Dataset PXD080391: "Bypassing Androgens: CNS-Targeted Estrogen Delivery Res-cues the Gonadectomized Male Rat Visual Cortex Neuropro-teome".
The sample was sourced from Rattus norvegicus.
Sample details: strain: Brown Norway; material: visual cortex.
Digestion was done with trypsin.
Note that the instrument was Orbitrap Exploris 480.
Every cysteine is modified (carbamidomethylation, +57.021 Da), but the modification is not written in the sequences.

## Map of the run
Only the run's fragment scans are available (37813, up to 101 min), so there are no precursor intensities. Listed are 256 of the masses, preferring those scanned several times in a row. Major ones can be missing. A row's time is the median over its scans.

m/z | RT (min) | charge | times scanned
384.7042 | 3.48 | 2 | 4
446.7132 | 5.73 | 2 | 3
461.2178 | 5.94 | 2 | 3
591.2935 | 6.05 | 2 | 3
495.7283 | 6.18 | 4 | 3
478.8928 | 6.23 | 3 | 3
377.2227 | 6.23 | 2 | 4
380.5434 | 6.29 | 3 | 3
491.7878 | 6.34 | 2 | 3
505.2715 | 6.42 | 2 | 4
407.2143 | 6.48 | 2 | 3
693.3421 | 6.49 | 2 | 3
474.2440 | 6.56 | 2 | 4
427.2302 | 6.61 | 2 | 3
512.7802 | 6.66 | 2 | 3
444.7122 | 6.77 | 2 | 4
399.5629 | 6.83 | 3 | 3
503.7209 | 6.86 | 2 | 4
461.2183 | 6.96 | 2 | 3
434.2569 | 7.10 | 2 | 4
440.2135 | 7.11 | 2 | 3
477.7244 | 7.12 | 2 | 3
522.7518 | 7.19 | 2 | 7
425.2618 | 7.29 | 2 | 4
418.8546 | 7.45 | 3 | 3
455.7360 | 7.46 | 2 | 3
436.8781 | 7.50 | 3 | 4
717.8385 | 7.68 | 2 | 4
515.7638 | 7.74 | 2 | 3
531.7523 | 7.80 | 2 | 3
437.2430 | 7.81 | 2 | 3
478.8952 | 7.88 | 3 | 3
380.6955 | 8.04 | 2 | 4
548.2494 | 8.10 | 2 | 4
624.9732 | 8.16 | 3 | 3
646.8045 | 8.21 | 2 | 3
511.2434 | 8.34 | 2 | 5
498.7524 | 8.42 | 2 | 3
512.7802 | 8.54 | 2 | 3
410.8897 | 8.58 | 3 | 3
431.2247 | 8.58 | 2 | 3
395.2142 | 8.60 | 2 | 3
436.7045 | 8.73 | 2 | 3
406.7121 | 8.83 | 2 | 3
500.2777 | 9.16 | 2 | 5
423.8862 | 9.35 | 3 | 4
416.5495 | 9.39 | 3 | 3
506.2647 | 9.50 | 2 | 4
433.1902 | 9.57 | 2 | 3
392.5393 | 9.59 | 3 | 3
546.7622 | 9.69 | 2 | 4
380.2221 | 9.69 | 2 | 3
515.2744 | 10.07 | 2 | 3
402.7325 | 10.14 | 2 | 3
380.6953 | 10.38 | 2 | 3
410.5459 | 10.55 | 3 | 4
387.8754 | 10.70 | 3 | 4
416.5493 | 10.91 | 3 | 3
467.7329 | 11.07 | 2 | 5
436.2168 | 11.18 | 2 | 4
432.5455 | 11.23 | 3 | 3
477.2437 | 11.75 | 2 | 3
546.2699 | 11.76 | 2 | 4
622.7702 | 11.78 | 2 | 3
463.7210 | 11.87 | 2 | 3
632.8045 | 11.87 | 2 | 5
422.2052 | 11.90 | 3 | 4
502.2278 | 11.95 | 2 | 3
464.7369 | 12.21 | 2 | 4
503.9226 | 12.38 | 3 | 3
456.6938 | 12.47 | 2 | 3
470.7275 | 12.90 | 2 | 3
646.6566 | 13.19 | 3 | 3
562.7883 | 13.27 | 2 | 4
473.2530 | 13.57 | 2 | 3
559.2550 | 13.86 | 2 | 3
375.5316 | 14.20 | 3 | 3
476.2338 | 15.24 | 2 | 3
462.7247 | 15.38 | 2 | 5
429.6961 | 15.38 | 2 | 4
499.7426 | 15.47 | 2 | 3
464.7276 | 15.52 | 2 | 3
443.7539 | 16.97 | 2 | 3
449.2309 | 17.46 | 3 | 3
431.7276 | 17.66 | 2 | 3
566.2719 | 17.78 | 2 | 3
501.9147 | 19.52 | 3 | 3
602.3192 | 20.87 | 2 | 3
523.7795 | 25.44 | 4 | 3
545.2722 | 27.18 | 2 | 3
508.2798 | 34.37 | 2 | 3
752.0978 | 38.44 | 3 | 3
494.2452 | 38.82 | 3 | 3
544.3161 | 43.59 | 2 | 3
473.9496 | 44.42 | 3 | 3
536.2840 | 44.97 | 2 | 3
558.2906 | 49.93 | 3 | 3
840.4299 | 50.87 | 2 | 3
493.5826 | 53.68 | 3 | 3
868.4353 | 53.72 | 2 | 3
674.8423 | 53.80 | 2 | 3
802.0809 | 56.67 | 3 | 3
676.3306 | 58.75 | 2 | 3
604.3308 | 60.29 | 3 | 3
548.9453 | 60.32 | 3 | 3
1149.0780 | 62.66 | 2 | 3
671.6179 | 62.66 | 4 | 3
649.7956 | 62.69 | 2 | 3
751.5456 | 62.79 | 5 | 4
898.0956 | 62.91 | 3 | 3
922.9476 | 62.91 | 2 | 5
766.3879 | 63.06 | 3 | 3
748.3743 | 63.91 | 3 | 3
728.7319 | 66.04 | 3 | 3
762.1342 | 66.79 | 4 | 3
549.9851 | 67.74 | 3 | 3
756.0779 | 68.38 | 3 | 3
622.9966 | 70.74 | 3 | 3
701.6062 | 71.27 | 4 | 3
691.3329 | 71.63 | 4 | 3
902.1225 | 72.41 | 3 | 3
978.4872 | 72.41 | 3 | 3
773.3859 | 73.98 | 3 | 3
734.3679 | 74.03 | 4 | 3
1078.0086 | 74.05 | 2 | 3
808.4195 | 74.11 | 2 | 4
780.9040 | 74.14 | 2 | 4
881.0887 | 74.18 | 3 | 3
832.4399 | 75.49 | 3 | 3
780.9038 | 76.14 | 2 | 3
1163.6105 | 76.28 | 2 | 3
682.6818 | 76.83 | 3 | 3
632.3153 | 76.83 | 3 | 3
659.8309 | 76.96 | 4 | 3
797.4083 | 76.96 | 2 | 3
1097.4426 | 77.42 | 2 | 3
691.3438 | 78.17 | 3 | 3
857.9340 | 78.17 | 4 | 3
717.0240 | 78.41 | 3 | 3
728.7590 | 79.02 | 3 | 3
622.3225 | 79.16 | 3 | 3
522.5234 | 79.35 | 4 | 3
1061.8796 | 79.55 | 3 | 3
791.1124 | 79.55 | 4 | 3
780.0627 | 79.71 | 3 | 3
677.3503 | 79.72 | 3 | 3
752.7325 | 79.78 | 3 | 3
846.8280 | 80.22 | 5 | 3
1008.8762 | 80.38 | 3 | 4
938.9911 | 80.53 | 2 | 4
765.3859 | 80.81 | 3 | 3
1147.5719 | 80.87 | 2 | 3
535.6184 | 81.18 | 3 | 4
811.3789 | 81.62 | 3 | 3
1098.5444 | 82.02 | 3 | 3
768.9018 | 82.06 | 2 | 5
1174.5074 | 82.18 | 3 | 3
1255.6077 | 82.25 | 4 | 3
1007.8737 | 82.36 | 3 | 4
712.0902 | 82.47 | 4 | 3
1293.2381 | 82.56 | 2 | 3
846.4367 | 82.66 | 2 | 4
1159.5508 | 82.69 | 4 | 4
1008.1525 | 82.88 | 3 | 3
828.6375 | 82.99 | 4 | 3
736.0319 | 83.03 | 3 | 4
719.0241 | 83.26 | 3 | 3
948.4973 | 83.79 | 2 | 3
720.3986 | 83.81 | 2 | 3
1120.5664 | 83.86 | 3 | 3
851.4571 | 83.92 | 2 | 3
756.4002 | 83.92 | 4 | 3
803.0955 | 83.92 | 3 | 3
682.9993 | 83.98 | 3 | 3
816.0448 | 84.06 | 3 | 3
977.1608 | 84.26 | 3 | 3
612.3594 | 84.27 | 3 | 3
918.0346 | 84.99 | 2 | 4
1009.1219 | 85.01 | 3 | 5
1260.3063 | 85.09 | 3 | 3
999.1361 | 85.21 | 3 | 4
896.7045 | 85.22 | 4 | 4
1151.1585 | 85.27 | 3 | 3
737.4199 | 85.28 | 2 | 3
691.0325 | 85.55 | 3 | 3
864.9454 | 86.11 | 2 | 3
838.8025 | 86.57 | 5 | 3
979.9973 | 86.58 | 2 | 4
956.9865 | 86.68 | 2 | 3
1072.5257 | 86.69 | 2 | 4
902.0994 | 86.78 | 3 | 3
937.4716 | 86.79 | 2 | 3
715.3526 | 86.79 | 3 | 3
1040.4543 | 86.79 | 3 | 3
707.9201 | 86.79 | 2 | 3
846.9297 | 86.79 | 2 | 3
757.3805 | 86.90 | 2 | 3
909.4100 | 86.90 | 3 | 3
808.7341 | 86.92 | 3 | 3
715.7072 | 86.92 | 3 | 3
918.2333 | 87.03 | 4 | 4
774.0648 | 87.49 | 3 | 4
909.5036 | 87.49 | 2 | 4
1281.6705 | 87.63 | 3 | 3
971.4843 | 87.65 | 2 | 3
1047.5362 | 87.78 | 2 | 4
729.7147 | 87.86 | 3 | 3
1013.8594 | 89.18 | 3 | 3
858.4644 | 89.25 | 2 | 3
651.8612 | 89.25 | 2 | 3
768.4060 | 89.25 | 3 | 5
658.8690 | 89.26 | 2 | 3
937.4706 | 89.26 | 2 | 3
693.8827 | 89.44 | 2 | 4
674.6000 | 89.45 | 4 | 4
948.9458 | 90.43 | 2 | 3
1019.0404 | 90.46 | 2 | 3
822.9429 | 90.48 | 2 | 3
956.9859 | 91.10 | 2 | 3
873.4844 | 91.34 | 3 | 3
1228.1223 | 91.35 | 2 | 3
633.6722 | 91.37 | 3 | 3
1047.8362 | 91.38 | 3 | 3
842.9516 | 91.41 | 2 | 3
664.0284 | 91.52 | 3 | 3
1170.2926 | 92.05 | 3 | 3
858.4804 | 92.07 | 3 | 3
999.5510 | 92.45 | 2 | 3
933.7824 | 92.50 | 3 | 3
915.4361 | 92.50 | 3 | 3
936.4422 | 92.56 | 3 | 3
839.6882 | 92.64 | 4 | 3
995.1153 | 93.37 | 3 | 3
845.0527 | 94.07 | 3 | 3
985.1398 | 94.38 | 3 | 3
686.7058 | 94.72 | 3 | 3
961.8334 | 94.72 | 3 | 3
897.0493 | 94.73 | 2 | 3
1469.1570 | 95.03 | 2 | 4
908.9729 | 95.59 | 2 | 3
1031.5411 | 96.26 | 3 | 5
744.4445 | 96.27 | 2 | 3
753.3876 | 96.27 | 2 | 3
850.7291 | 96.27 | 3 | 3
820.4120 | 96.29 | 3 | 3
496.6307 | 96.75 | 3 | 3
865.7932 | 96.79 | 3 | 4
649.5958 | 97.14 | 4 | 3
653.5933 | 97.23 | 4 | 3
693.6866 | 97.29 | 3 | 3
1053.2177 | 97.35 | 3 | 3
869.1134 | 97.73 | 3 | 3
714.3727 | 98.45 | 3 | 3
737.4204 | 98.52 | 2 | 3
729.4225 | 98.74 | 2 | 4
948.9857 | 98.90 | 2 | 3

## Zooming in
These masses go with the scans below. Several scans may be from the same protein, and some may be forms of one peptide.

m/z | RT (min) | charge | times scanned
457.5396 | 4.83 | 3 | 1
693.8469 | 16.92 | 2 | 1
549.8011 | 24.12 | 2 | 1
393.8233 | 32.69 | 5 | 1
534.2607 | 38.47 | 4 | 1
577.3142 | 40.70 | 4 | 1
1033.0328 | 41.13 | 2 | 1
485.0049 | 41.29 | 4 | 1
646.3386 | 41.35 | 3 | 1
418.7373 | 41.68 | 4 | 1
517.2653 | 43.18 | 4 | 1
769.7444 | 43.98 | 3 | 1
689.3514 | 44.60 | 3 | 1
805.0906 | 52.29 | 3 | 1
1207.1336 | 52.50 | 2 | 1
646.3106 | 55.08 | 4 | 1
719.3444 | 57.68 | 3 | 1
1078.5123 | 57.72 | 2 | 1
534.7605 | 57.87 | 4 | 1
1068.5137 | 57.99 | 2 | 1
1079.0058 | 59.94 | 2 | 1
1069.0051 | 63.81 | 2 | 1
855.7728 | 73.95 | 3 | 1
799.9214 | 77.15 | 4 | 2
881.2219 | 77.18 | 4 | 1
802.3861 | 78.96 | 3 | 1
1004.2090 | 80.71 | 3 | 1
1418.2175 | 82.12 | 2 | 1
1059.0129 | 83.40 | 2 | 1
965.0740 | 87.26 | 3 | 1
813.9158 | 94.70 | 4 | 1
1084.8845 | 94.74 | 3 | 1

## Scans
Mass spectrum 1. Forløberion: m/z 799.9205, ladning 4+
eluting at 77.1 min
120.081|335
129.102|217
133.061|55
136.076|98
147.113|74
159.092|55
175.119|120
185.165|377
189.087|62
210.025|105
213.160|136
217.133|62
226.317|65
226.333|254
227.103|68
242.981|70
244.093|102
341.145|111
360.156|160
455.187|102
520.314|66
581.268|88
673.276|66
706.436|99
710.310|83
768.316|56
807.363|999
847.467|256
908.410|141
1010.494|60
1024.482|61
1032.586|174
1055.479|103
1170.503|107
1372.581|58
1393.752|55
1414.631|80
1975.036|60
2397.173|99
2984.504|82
Possible peptides:
1) IVSGEAQTVHVTPENLQDFVGKPVFTVER (60%)
Annotation: immonium F (120.081), y1 (175.119), a2 (185.165), b2 (213.160), int(PEN) (341.145), y7 (847.467), y9 (1032.586), y12 (1393.752), y17 (1975.036), y27 (2984.504)

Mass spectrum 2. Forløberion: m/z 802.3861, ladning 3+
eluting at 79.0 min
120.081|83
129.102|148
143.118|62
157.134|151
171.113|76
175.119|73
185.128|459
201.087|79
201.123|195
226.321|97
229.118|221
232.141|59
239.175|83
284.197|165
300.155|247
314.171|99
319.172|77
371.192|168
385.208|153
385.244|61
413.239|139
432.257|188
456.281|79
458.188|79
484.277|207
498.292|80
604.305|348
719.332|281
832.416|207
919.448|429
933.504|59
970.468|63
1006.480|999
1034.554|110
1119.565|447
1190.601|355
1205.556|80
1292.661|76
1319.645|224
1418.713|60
Possible peptides:
1) DQKEAALVDMVNDGVEDLRCK (60%)
Annotation: y1-H2O (129.102), b9 (970.468), y10 (1205.556)
Probably co-isolated: LAVEALSSLDGDLSGR/2 at m/z 801.92, with y1 (175.119), b2 (185.128), y2 (232.141), b3 (284.197), y3 (319.172), b4 (413.239), y4 (432.257), b5 (484.277), y6 (604.305), y7 (719.332), y8 (832.416), y9 (919.448), y10 (1006.480), y11 (1119.565), y12 (1190.601), y13 (1319.645), y14 (1418.713)

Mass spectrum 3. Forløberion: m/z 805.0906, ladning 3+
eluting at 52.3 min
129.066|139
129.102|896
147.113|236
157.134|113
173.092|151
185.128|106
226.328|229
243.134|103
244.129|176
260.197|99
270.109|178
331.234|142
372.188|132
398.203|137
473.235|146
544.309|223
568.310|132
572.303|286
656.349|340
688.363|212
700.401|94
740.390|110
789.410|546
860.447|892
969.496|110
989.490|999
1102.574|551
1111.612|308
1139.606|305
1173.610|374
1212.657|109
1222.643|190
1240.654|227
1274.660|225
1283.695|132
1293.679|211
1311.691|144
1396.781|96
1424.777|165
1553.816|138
Possible peptides:
1) GADKTVKGPDGLTALEATDNQAIK (99%)
Annotation: b2 (129.066), y1-H2O (129.102), y1 (147.113), int(AL-CO) (157.134), int(TA) (173.092), int(AL) (185.128), int(LE) (243.134), int(DK) (244.129), y2 (260.197), int(GPD) (270.109), y3 (331.234), b4 (372.188), int(KGPD) (398.203), b5 (473.235), a6 (544.309), b6 (572.303), b14^2 (656.349), y6 (688.363), b7 (700.401), b8-NH3 (740.390), y7 (789.410), y8 (860.447), b10 (969.496), y9 (989.490), y10 (1102.574), a12 (1111.612), b12 (1139.606), y11 (1173.610), a13 (1212.657), b13-H2O (1222.643), b13 (1240.654), y12 (1274.660), a14 (1283.695), b14-H2O (1293.679), b14 (1311.691), a15 (1396.781), b15 (1424.777), b16 (1553.816)

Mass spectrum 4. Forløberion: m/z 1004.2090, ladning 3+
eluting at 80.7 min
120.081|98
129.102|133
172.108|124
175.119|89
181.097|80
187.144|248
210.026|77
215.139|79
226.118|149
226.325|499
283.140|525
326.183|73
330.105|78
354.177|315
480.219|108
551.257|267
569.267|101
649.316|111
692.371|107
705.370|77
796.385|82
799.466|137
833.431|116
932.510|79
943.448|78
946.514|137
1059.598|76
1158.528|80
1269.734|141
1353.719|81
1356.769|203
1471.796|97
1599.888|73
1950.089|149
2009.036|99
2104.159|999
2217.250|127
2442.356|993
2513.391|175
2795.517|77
Possible peptides:
1) GGTPGQAPGALPGPGPVKDSPLLLQQISAMR (99%)
Annotation: y1 (175.119), int(APG) (226.118), int(PGQ) (283.140), int(PGQA) (354.177), b6-H2O (480.219), b7-H2O (551.257), b7 (569.267), y6 (705.370), y7 (833.431), y28^3 (932.510), y8 (946.514), y9 (1059.598), y11 (1269.734), y12 (1356.769), y13 (1471.796), y14 (1599.888), y18 (1950.089), y20 (2104.159), y21 (2217.250), y24 (2442.356), y25 (2513.391), y28 (2795.517)

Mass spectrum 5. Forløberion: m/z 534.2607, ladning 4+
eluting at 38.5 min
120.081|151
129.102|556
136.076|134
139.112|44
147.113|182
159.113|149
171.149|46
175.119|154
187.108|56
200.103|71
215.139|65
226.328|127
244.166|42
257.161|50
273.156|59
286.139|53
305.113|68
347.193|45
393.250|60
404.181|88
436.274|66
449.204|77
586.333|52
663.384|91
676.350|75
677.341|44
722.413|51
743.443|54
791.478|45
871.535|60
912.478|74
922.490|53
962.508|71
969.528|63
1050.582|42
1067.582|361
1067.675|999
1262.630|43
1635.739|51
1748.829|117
Possible peptides:
1) AQSVLEEDHYGMEDVKKR (90%)
Annotation: immonium Y (136.076), y1 (175.119), b2 (200.103), y8 (962.508), y10 (1262.630), y13 (1635.739), y14 (1748.829)

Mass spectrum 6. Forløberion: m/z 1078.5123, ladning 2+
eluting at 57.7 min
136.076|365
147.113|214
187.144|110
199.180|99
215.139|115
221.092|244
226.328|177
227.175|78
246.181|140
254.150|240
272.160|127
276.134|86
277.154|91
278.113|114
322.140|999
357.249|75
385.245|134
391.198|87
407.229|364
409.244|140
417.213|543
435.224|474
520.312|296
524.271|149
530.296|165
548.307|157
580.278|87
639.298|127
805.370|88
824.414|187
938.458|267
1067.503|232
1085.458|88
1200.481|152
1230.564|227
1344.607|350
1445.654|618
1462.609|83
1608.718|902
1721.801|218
Possible peptides:
1) YGTLIYTNYENGKDDYVK (99%)
Annotation: immonium Y (136.076), y1 (147.113), int(TL-CO) (187.144), int(LI-CO) (199.180), int(TL) (215.139), b2 (221.092), int(LI) (227.175), y2 (246.181), int(GTL-H2O) (254.150), int(GTL) (272.160), int(IY) (277.154), int(NY) (278.113), b3 (322.140), int(GTLI) (385.245), a4 (407.229), y3 (409.244), b4-H2O (417.213), b4 (435.224), a5 (520.312), y4 (524.271), b5-H2O (530.296), b5 (548.307), y5 (639.298), y7 (824.414), y8 (938.458), y9 (1067.503), y10 (1230.564), y11 (1344.607), y12 (1445.654), y13 (1608.718), y14 (1721.801)

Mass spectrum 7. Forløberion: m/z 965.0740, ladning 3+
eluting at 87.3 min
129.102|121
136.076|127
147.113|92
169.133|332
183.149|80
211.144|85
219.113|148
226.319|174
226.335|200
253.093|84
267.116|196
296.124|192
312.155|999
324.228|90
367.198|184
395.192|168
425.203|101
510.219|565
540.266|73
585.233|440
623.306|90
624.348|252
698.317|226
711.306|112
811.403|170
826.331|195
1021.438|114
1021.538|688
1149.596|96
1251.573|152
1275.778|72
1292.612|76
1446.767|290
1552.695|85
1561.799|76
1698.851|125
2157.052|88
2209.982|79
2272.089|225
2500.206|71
Possible peptides:
1) YMEEMADTADAIEMATLDKEMAEER (60%)
Annotation: immonium Y (136.076), a2 (267.116), y11 (1292.612), y13 (1552.695), y20 (2209.982)

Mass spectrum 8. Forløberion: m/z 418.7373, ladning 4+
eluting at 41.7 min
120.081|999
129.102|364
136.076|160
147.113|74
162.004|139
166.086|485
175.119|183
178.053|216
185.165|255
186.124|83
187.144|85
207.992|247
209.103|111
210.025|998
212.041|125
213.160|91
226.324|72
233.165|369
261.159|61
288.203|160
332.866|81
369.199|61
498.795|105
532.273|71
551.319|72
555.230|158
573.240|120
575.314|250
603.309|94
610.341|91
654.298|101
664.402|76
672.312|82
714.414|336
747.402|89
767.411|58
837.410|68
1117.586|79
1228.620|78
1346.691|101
Possible peptides:
1) LVLTQEQLHQLHGR (90%)
Annotation: y1 (175.119), a2 (185.165), b2 (213.160), y3 (369.199), y5 (610.341), y6 (747.402), y9 (1117.586), y10-NH3 (1228.620), y11 (1346.691)

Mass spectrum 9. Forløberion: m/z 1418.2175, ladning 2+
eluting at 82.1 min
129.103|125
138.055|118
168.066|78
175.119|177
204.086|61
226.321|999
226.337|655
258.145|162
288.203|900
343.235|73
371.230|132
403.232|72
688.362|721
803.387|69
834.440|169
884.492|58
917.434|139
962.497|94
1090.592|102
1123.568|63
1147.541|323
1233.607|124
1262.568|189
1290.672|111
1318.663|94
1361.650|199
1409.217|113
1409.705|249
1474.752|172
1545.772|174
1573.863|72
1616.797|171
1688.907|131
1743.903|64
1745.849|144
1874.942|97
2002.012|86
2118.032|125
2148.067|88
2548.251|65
Possible peptides:
1) SLGLYGKDQKEAALVDMVNDGVEDLR (99%)
Annotation: y1 (175.119), b3 (258.145), y2 (288.203), a4 (343.235), b4 (371.230), y3 (403.232), y6 (688.362), y7 (803.387), b8 (834.440), y8 (917.434), b9 (962.497), b10 (1090.592), y10 (1147.541), y11 (1262.568), b12 (1290.672), y12 (1361.650), precursor-H2O^2 (1409.217), precursor-NH3^2 (1409.705), y14 (1545.772), b15 (1573.863), y15 (1616.797), b16 (1688.907), y16 (1745.849), y18 (2002.012), b20 (2148.067), b24 (2548.251)

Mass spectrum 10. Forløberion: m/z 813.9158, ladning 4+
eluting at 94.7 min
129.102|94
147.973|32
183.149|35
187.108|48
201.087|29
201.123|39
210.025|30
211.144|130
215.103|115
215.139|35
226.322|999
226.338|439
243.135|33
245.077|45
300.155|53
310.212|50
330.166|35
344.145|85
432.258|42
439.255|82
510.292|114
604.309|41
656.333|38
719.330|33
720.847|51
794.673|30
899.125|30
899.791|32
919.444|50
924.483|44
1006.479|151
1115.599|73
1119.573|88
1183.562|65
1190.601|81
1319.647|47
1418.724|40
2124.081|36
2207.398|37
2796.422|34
Possible peptides:
1) VDELTTDLEILKAEIEEKGSDGAASSYQLK (90%)
Annotation: y1-H2O (129.102), a2 (187.108), b2 (215.103), b3 (344.145), y13^2 (656.333), y14^2 (720.847), y25^3 (899.125), y9 (924.483), y12 (1183.562), y20 (2124.081), y26 (2796.422)

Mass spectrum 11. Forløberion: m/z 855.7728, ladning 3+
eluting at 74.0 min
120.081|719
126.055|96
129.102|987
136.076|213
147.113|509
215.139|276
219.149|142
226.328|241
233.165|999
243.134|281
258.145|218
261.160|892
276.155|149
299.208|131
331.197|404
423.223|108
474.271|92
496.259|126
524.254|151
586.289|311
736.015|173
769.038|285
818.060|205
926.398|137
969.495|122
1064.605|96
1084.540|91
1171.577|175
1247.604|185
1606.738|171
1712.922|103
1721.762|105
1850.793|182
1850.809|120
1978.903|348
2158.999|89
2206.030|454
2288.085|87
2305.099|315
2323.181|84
Possible peptides:
1) ELISNASDALDKIRYESLTDPSK (60%)
Annotation: y1-H2O (129.102), immonium Y (136.076), y1 (147.113), a2 (215.139), b2 (243.134), y3 (331.197), y17^2 (969.495), y21 (2323.181)
Probably co-isolated: IFVGGIKEDTEEYNLRDYFEK/3 at m/z 855.75, with b2 (261.160), y2 (276.155), y3 (423.223), b5 (474.271), y4 (586.289), y8 (1084.540), y9 (1247.604), y12 (1606.738), y13 (1721.762), y14 (1850.809), y15 (1978.903), y18 (2206.030), y19 (2305.099)

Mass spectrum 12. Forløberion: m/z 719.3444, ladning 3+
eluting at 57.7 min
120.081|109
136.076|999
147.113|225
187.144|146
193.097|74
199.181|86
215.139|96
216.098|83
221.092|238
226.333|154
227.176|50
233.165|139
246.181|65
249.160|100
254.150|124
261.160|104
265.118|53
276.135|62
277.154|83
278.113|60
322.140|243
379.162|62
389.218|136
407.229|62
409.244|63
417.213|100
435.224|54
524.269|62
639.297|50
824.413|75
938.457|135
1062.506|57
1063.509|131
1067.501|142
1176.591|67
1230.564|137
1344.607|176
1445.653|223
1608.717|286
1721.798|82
Same neutral mass as scan 6, in a different charge state and at about the same time. Shared peaks include that scan's y7, y8, y9, y10, y11, y12, y13 and y14.
Possible peptides:
1) YGTLIYTNYENGKDDYVK (99%)
Annotation: immonium Y (136.076), y1 (147.113), int(TL-CO) (187.144), a2 (193.097), int(LI-CO) (199.181), int(TL) (215.139), int(TN) (216.098), b2 (221.092), int(LI) (227.176), y2 (246.181), int(IY-CO) (249.160), int(YT) (265.118), int(IY) (277.154), int(NY) (278.113), b3 (322.140), int(YTN) (379.162), a4 (407.229), y3 (409.244), b4-H2O (417.213), b4 (435.224), y4 (524.269), y5 (639.297), y7 (824.413), y8 (938.457), y9 (1067.501), y10 (1230.564), y11 (1344.607), y12 (1445.653), y13 (1608.717), y14 (1721.798)

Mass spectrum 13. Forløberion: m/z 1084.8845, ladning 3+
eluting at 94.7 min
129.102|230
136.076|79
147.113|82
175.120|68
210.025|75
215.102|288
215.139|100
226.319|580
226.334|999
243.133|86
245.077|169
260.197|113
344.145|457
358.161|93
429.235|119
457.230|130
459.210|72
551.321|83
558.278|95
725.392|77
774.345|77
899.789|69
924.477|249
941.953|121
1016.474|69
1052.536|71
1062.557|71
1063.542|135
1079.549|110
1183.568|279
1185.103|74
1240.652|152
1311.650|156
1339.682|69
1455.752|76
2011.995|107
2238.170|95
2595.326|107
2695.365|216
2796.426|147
The same neutral mass as scan 10, in a different charge state and at about the same time. The peaks in common include that scan's b2, b3, y9, y12 and y26.
Possible peptides:
1) VDELTTDLEILKAEIEEKGSDGAASSYQLK (99%)
Annotation: y1-H2O (129.102), immonium Y (136.076), y1 (147.113), b2 (215.102), int(LT) (215.139), int(EL) (243.133), int(DE) (245.077), y2 (260.197), b3 (344.145), int(DEL) (358.161), a4 (429.235), b4 (457.230), int(DELT) (459.210), y4 (551.321), b5 (558.278), y6 (725.392), b7 (774.345), y9 (924.477), y18^2 (941.953), b9 (1016.474), y20^2 (1062.557), y12 (1183.568), y13 (1311.650), y25-NH3^2 (1339.682), y25 (2695.365), y26 (2796.426)

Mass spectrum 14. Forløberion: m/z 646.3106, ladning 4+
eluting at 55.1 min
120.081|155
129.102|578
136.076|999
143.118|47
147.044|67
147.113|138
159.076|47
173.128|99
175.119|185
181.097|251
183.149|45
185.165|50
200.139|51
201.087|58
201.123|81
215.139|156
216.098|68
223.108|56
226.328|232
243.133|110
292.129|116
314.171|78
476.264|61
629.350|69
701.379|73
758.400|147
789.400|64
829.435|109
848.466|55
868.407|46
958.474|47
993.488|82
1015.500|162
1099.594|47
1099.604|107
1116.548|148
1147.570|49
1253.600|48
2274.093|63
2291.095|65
Possible peptides:
1) YQSAGLHCLELGHTGEAGPQAMVR (90%)
Annotation: immonium Y (136.076), int(SA) (159.076), y1 (175.119), int(EA) (201.087), int(LE-CO) (215.139), int(QS) (216.098), int(LE) (243.133), b2 (292.129), y4 (476.264), y6 (701.379), y7 (758.400), y8 (829.435), b16-H2O^2 (868.407), y9 (958.474), y10 (1015.500), y11 (1116.548), y12 (1253.600), y22-NH3 (2274.093), y22 (2291.095)

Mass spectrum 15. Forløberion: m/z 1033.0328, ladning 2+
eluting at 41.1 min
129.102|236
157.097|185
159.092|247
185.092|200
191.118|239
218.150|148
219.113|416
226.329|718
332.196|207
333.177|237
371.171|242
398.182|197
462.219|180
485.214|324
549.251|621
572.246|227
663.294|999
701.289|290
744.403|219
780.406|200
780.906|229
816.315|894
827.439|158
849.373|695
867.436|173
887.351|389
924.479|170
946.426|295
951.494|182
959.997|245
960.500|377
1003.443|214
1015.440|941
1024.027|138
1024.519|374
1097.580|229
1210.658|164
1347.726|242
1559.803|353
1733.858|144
Possible peptides:
1) AFLSSPDHLNRPINGNGKQ (99%)
Annotation: a2 (191.118), b2 (219.113), b3 (332.196), y14^2 (780.406), y14^2 iso1 (780.906), y8 (827.439), b16^2 (867.436), b18^2 (959.997), b18^2 iso1 (960.500), precursor-H2O^2 (1024.027), precursor-NH3^2 (1024.519), y10 (1097.580), y11 (1210.658), y12 (1347.726), y14 (1559.803), b16 (1733.858)

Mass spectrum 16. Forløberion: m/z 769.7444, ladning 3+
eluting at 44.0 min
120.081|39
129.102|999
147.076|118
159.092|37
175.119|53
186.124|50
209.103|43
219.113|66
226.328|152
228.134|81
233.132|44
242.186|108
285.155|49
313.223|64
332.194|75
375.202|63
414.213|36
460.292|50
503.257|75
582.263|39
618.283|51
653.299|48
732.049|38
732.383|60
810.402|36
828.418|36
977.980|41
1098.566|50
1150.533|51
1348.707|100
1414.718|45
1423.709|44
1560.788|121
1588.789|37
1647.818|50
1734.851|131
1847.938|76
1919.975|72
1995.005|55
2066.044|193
Possible peptides:
1) IKAFLSSPDHLNRPIN(deam)GNGKQ (90%)
2) IKAFLSSPDHLNRPINGN(deam)GKQ (5%)
Annotation, assuming the first: immonium F (120.081), y1 (147.076), int(GK) (186.124), int(AF) (219.113), int(LN) (228.134), b2 (242.186), b3 (313.223), y3 (332.194), b4 (460.292), y5 (503.257), y6 (618.283), y20^3 (732.049), y20^3 iso1 (732.383), y8 (828.418), y10 (1098.566), y12 (1348.707), y14 (1560.788), y15 (1647.818), y16 (1734.851), y17 (1847.938), y18 (1995.005), y19 (2066.044)

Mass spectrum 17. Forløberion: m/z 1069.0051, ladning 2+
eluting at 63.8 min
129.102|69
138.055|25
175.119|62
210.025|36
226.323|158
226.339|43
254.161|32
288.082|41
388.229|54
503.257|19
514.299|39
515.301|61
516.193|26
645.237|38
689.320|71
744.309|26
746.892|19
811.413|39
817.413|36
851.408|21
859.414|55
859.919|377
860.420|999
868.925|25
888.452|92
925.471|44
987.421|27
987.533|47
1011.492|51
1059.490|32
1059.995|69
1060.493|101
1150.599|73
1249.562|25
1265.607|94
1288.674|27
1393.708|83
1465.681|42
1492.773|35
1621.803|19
Possible peptides:
1) N(deam)GDLDEVKDYVAKGEDVNR (99%)
Annotation: y1 (175.119), b3 (288.082), y3 (388.229), y4 (503.257), b5 (516.193), b6 (645.237), y6 (689.320), b7 (744.309), y13^2 (746.892), y14^2 (811.413), y7 (817.413), y15-H2O^2 (859.919), y15-NH3^2 (860.420), y15^2 (868.925), y8 (888.452), y16^2 (925.471), b9 (987.421), y18^2 (1011.492), precursor-H2O^2 (1059.995), precursor-NH3^2 (1060.493), b11 (1249.562), y11 (1265.607), y12 (1393.708), y13 (1492.773), y14 (1621.803)

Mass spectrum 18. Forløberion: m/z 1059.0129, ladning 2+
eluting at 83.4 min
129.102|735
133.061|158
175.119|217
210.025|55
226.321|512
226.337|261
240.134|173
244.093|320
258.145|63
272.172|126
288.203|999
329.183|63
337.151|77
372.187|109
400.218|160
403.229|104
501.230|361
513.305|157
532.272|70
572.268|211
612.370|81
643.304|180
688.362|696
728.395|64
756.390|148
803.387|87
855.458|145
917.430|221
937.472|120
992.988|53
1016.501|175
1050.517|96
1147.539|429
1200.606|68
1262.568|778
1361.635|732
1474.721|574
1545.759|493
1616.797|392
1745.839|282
Relative to scan 9, the neutral mass is about 718.41 Da lighter. Shared peaks include scan 9's y7, y8, y10, y11, y12, y14, y15 and y16. Moved by the same mass: scan 9's b9 to 244.093 (b2 here), b10 to 372.187 (b3 here), b12 to 572.268 (b5 here), b15 to 855.458 (b8 here).
Possible peptides:
1) DQKEAALVDMVNDGVEDLR (99%)
Annotation: y1 (175.119), int(KE-H2O) (240.134), b2 (244.093), int(KE) (258.145), y2 (288.203), int(KEA) (329.183), b3 (372.187), int(KEAA) (400.218), y3 (403.229), b4 (501.230), y4 (532.272), b5 (572.268), b6 (643.304), y6 (688.362), a7 (728.395), b7 (756.390), y7 (803.387), b8 (855.458), y8 (917.430), y17^2 (937.472), y18-NH3^2 (992.988), y9 (1016.501), y10 (1147.539), y11 (1262.568), y12 (1361.635), y13 (1474.721), y14 (1545.759), y15 (1616.797), y16 (1745.839)

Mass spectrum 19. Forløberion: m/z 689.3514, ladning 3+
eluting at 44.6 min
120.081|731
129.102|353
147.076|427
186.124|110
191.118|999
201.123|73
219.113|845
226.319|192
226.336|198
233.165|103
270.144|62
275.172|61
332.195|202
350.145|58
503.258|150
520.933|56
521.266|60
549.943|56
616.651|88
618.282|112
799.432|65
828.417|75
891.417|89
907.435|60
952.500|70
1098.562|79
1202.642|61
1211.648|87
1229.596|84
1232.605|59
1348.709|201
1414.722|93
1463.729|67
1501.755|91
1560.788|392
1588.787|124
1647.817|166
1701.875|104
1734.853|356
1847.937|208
Relative to scan 15, the neutral mass is about 0.98 Da heavier. Recurring here: that scan's b2 and b3. Shifted by that mass: scan 15's b16 to 1734.853, y8 to 828.417, y10 to 1098.562, y11 to 1211.648, y12 to 1348.709.
Possible peptides:
1) AFLSSPDHLNRPIN(deam)GNGKQ (95%)
Annotation: immonium F (120.081), y1 (147.076), int(GK) (186.124), a2 (191.118), int(LS) (201.123), b2 (219.113), y2 (275.172), b3 (332.195), int(PDH) (350.145), y5 (503.258), y17^3 (616.651), y6 (618.282), y8 (828.417), y10 (1098.562), y11 (1211.648), y12 (1348.709), y13 (1463.729), y14 (1560.788), y15 (1647.817), b16 (1734.853), y17 (1847.937)

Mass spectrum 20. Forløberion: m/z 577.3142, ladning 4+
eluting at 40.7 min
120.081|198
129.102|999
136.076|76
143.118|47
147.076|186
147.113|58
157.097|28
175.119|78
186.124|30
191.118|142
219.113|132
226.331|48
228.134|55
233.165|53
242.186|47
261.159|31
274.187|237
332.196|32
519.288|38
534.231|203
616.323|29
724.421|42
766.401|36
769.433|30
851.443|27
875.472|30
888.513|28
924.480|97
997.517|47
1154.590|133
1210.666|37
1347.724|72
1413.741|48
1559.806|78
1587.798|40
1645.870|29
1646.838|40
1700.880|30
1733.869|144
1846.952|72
Compared with scan 16, the neutral mass is about 0.98 Da lighter. Recurring here: that scan's b2, y1 and y3. Shifted by that mass: scan 16's y12 to 1347.724, y14 to 1559.806, y15 to 1646.838, y16 to 1733.869, y17 to 1846.952.
Possible peptides:
1) IKAFLSSPDHLNRPINGNGKQ (99%)
Annotation: immonium F (120.081), y1 (147.076), b2 (242.186), y3 (332.196), y17^3 (616.323), y18^2 (997.517), y11 (1210.666), y12 (1347.724), y14 (1559.806), y15 (1646.838), y16 (1733.869), y17 (1846.952)

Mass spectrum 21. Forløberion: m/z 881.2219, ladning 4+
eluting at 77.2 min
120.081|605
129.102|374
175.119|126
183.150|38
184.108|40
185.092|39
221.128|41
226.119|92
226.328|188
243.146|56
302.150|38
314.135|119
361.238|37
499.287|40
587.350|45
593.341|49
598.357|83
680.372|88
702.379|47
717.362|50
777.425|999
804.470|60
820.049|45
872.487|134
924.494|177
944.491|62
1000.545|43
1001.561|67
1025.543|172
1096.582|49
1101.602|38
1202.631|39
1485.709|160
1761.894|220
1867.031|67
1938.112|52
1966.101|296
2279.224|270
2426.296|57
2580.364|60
Possible peptides:
1) LKDEVLKETVTQRPGATVPTDFATFPSSAFLR (90%)
Annotation: immonium F (120.081), y1 (175.119), int(PS) (185.092), int(PGA) (226.119), int(PTD) (314.135), y5 (593.341), y6 (680.372), y7 (777.425), y8 (924.494), y9 (1025.543), y10 (1096.582), b17 (1867.031), a18 (1938.112), b18 (1966.101), b21 (2279.224), b22 (2426.296), b24-H2O (2580.364)

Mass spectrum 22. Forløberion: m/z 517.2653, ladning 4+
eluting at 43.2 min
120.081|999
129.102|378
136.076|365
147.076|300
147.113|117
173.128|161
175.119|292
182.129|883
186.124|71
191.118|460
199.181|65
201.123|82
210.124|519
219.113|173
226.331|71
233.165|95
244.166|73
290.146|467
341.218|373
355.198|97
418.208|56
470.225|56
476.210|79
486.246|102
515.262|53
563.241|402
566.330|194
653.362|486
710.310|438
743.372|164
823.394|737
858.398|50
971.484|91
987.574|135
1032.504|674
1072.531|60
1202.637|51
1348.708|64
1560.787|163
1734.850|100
Possible peptides:
1) AFLSSPDHLNRPIN(deam)GNGKQ (15%)
2) AFLSSPDHLNRPINGN(deam)GKQ (10%)
Annotation, assuming the first: immonium F (120.081), y1 (147.076), a2 (191.118), b2 (219.113), y12 (1348.708), y14 (1560.787), b16 (1734.850)

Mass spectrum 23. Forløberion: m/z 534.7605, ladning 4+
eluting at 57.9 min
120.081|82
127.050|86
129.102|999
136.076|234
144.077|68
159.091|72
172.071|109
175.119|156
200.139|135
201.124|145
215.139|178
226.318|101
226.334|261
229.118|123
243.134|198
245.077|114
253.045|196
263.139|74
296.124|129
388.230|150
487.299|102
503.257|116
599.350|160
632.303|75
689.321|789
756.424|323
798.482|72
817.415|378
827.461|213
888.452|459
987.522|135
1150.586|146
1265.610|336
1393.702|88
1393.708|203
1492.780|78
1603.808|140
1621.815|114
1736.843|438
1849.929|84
Against scan 17, the neutral mass is about 0.98 Da lighter. Recurring here: scan 17's y4, y6, y7, y8, y11, y12, y13 and y14.
Possible peptides:
1) NGDLDEVKDYVAKGEDVNR (99%)
Annotation: immonium Y (136.076), a2 (144.077), b2 (172.071), y1 (175.119), int(AK) (200.139), int(DL-CO) (201.124), int(DL) (229.118), int(DE) (245.077), int(YV) (263.139), y3 (388.230), y4 (503.257), y5 (632.303), y6 (689.321), y7 (817.415), y8 (888.452), y9 (987.522), y10 (1150.586), y11 (1265.610), y12 (1393.708), y13 (1492.780), y14-H2O (1603.808), y14 (1621.815), y15 (1736.843), y16 (1849.929)

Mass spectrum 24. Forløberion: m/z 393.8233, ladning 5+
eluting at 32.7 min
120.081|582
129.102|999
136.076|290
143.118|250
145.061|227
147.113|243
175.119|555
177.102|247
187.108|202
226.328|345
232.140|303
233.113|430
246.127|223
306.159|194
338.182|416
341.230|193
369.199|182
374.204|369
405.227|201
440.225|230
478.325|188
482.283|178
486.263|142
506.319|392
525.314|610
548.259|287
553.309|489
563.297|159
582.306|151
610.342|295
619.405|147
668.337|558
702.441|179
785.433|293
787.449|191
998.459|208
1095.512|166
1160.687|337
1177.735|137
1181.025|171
Relative to scan 8, this peptide measures about 293.16 Da heavier. Shared peaks include that scan's y1, y3 and y5. Moved by the same mass: scan 8's b2 to 506.319 (b4 here).
Possible peptides:
1) HRLVLTQEQLHQLHGR (99%)
Annotation: y1 (175.119), y2 (232.140), y3 (369.199), y6^2 (374.204), a4 (478.325), y4 (482.283), y8-NH3^2 (486.263), b4 (506.319), b9^2 (553.309), y5 (610.342), b5 (619.405), b6-H2O (702.441)

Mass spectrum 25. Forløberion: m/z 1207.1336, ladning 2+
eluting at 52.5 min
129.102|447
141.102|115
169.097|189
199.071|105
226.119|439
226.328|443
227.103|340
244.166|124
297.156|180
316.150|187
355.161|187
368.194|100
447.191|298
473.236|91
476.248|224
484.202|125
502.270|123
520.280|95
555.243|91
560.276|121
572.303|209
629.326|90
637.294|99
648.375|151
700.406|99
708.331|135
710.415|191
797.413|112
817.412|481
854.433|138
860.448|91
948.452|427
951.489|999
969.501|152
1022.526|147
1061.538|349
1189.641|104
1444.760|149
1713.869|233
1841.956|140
Same neutral mass as scan 3, in a different charge state and at about the same time. The peaks in common include scan 3's b5, b6, b7, b10 and y8.
Possible peptides:
1) GADKTVKGPDGLTALEATDNQAIK (60%)
Annotation: y1-H2O (129.102), b4-NH3 (355.161), b5 (473.236), b6 (572.303), y12-NH3^2 (629.326), b7 (700.406), y8 (860.448), b10-H2O (951.489), b10 (969.501), y14 (1444.760), y17 (1713.869), y18 (1841.956)

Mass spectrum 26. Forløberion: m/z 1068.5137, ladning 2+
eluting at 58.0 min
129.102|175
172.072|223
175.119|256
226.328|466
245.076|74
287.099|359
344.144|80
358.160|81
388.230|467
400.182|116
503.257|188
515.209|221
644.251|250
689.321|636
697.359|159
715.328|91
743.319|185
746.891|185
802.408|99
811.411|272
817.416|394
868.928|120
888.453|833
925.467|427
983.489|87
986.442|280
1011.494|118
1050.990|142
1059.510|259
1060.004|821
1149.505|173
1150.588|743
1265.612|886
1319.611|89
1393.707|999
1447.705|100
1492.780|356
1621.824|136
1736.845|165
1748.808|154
The same neutral mass as scan 23, in a different charge state and at about the same time. Recurring here: that scan's y7, y8, y10, y11, y12, y13, y14 and y15.
Possible peptides:
1) NGDLDEVKDYVAKGEDVNR (99%)
Annotation: b2 (172.072), y1 (175.119), int(DE) (245.076), b3 (287.099), int(DLD) (344.144), int(LDE) (358.160), y3 (388.230), b4 (400.182), y4 (503.257), b5 (515.209), b6 (644.251), y6 (689.321), y12^2 (697.359), a7 (715.328), b7 (743.319), y13^2 (746.891), y14-H2O^2 (802.408), y14^2 (811.411), y7 (817.416), y15^2 (868.928), y8 (888.453), y16^2 (925.467), b9 (986.442), y18^2 (1011.494), precursor-H2O^2 (1059.510), precursor-NH3^2 (1060.004), b10 (1149.505), y10 (1150.588), y11 (1265.612), b12 (1319.611), y12 (1393.707), b13 (1447.705), y13 (1492.780), y14 (1621.824), y15 (1736.845), b16 (1748.808)

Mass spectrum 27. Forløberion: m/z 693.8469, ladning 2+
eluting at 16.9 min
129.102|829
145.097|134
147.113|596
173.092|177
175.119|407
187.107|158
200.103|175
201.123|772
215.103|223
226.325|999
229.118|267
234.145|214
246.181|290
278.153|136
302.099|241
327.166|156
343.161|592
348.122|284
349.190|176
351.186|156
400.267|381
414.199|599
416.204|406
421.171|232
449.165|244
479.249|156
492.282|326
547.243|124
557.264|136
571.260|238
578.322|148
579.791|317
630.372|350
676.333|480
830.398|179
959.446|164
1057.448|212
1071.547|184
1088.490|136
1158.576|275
Possible peptides:
1) DLSSSEKQEHVK (90%)
Annotation: y1-H2O (129.102), y1 (147.113), a2 (201.123), b2 (229.118), y2 (246.181), b10^2 (571.260), y10^2 (579.791), y9 (1071.547), y10 (1158.576)

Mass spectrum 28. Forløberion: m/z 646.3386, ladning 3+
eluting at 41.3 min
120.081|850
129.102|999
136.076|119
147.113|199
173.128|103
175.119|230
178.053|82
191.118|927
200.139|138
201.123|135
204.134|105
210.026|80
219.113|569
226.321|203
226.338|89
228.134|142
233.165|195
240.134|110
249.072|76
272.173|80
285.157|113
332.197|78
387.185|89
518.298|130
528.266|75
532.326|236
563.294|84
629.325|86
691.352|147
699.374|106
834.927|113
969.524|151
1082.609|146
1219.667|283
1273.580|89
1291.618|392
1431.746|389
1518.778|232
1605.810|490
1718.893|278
Relative to scan 15, the neutral mass is about 128.06 Da lighter. Shared peaks include scan 15's b2 and b3. Shifted by that mass: that scan's y8 to 699.374 (y7 here), y10 to 969.524 (y9 here), y11 to 1082.609 (y10 here), y12 to 1219.667 (y11 here), y14 to 1431.746 (y13 here).
Possible peptides:
1) AFLSSPDHLNRPINGNGK (99%)
Annotation: immonium F (120.081), y1-H2O (129.102), y1 (147.113), int(LS-CO) (173.128), a2 (191.118), int(LN-CO) (200.139), int(LS) (201.123), y2 (204.134), b2 (219.113), int(LN) (228.134), int(ING) (285.157), b3 (332.197), y7 (699.374), y9 (969.524), y10 (1082.609), y11 (1219.667), y13 (1431.746), y14 (1518.778), y15 (1605.810), y16 (1718.893)

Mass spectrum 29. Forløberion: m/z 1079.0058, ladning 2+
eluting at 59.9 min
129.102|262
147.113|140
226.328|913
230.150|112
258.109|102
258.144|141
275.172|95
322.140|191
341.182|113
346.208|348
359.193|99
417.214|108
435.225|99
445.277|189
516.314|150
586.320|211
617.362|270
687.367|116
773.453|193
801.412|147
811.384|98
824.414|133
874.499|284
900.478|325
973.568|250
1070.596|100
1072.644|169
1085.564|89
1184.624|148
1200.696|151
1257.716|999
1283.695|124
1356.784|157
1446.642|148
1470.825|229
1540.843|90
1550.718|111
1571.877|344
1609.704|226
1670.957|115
Against scan 12, this peptide measures about 0.99 Da heavier. Recurring here: that scan's b3, b4, y1 and y7. Shifted by that mass: that scan's y12 to 1446.642, y13 to 1609.704.
Possible peptides:
1) YGTLIYTNYEN(deam)GKDDYVK (85%)
Annotation: y1-H2O (129.102), y1 (147.113), b3 (322.140), b4-H2O (417.214), b4 (435.225), y7 (824.414), y12 (1446.642), y13 (1609.704)

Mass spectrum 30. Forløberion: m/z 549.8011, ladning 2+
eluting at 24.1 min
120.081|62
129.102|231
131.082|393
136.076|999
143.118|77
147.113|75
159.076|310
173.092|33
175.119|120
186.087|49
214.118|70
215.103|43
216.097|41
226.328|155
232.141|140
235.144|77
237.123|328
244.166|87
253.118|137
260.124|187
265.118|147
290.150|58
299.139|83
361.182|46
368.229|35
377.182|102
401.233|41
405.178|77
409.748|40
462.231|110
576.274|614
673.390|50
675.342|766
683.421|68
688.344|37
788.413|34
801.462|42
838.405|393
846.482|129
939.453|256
Possible peptides:
1) KKANLQYYA (90%)
Annotation: immonium Y (136.076), y2 (253.118), b6 (683.421), b7 (846.482)
Probably co-isolated: SATYVNTEGR/2 at m/z 549.26, with b2 (159.076), y1 (175.119), y2 (232.141), b3 (260.124), y3 (361.182), y4 (462.231), y5 (576.274), y6 (675.342), y7 (838.405), y8 (939.453)

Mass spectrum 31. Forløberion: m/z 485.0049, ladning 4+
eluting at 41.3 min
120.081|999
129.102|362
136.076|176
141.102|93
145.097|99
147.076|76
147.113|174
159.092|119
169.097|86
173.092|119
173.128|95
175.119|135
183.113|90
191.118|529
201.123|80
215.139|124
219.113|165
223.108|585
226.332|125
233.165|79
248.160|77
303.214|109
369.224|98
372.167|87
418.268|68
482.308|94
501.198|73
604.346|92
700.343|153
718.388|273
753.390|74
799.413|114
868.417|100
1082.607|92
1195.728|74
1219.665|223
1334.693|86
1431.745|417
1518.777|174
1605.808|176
Same neutral mass as scan 28, in a different charge state and at about the same time. Recurring here: scan 28's b2, y1, y10, y11, y13, y14 and y15.
Possible peptides:
1) AFLSSPDHLNRPINGNGK (90%)
Annotation: immonium F (120.081), y1-H2O (129.102), y1 (147.113), int(LS-CO) (173.128), int(LS-H2O) (183.113), a2 (191.118), int(LS) (201.123), b2 (219.113), y10 (1082.607), y11 (1219.665), y12 (1334.693), y13 (1431.745), y14 (1518.777), y15 (1605.808)

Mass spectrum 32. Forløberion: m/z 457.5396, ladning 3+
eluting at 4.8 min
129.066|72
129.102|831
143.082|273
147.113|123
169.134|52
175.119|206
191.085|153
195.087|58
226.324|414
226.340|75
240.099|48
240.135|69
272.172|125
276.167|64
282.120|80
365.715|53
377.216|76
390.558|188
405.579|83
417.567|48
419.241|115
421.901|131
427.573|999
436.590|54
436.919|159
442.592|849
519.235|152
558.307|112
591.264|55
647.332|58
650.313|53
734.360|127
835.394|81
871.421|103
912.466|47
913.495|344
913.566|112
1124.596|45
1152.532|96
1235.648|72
Possible peptides:
1) SMSGHHSKPCSR (90%)
Annotation: y1 (175.119), a2 (191.085), y4 (519.235), y5 (647.332), y6 (734.360), y7 (871.421), y10 (1152.532)

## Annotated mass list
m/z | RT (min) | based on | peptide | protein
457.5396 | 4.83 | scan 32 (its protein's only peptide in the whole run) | SMSGHHSKPCSR | Arhgap32 (rests on one peptide)
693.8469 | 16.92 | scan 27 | DLSSSEKQEHVK | Dctn1
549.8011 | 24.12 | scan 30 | KKANLQYYA | Psmc3
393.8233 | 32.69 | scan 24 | HRLVLTQEQLHQLHGR | Dctn1
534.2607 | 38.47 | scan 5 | AQSVLEEDHYGMEDVKKR | Lonp1
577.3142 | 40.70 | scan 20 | IKAFLSSPDHLNRPINGNGKQ | Gstp1
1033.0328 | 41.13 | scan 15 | AFLSSPDHLNRPINGNGKQ | Gstp1
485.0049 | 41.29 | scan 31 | AFLSSPDHLNRPINGNGK | Gstp1
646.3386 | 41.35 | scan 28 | AFLSSPDHLNRPINGNGK | Gstp1
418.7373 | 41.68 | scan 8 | LVLTQEQLHQLHGR | Dctn1
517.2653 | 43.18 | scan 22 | AFLSSPDHLNRPIN(deam)GNGKQ (only a guess) | Gstp1, if the peptide is right
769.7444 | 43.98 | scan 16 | IKAFLSSPDHLNRPIN(deam)GNGKQ (site uncertain) | Gstp1
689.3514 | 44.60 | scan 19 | AFLSSPDHLNRPIN(deam)GNGKQ | Gstp1
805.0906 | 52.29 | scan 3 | GADKTVKGPDGLTALEATDNQAIK | Mtpn
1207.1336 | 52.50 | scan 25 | GADKTVKGPDGLTALEATDNQAIK (uncertain) | Mtpn, if the peptide is right
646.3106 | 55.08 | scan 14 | YQSAGLHCLELGHTGEAGPQAMVR | Pfas
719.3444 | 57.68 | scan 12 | YGTLIYTNYENGKDDYVK | Gstp1
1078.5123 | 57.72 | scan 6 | YGTLIYTNYENGKDDYVK | Gstp1
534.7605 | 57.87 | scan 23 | NGDLDEVKDYVAKGEDVNR | Mtpn
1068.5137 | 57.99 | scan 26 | NGDLDEVKDYVAKGEDVNR | Mtpn
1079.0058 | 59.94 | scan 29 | YGTLIYTNYEN(deam)GKDDYVK | Gstp1
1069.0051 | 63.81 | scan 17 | N(deam)GDLDEVKDYVAKGEDVNR | Mtpn
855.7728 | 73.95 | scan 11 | ELISNASDALDKIRYESLTDPSK (uncertain) | Hsp90ab1, if the peptide is right
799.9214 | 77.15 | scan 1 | IVSGEAQTVHVTPENLQDFVGKPVFTVER (uncertain) | Lonp1, if the peptide is right
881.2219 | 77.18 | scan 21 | LKDEVLKETVTQRPGATVPTDFATFPSSAFLR | Dctn1
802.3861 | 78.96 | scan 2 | DQKEAALVDMVNDGVEDLRCK (uncertain) | Gstp1, if the peptide is right
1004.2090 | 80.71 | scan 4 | GGTPGQAPGALPGPGPVKDSPLLLQQISAMR | Dctn1
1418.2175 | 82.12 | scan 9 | SLGLYGKDQKEAALVDMVNDGVEDLR | Gstp1
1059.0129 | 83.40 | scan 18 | DQKEAALVDMVNDGVEDLR | Gstp1
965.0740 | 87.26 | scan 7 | YMEEMADTADAIEMATLDKEMAEER (uncertain) | Dctn1, if the peptide is right
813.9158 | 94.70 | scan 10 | VDELTTDLEILKAEIEEKGSDGAASSYQLK | Dctn1
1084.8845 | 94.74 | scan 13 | VDELTTDLEILKAEIEEKGSDGAASSYQLK | Dctn1

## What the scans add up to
- Scans 3, 17, 23 and 26: 2 peptides of Myotrophin (Mtpn, P62775). These scans cover residues 12-30 and 91-114 of its 118 residues. Scan 25 may belong here too.
- Scans 4, 8, 10, 13, 21, 24 and 27: 6 peptides of Dynactin subunit 1 (Dctn1, P28023). These scans cover residues 331-360, 378-389, 1070-1100, 1204-1235 and 1262-1277 of its 1280 residues. Scan 7 may belong here too.
- Scans 6, 9, 12, 15, 16, 18, 19, 20, 28, 29 and 31: 6 peptides of Glutathione S-transferase P (Gstp1, P04906). These scans cover residues 76-101, 104-121 and 190-210 of its 210 residues. Scans 2 and 22 may belong here too.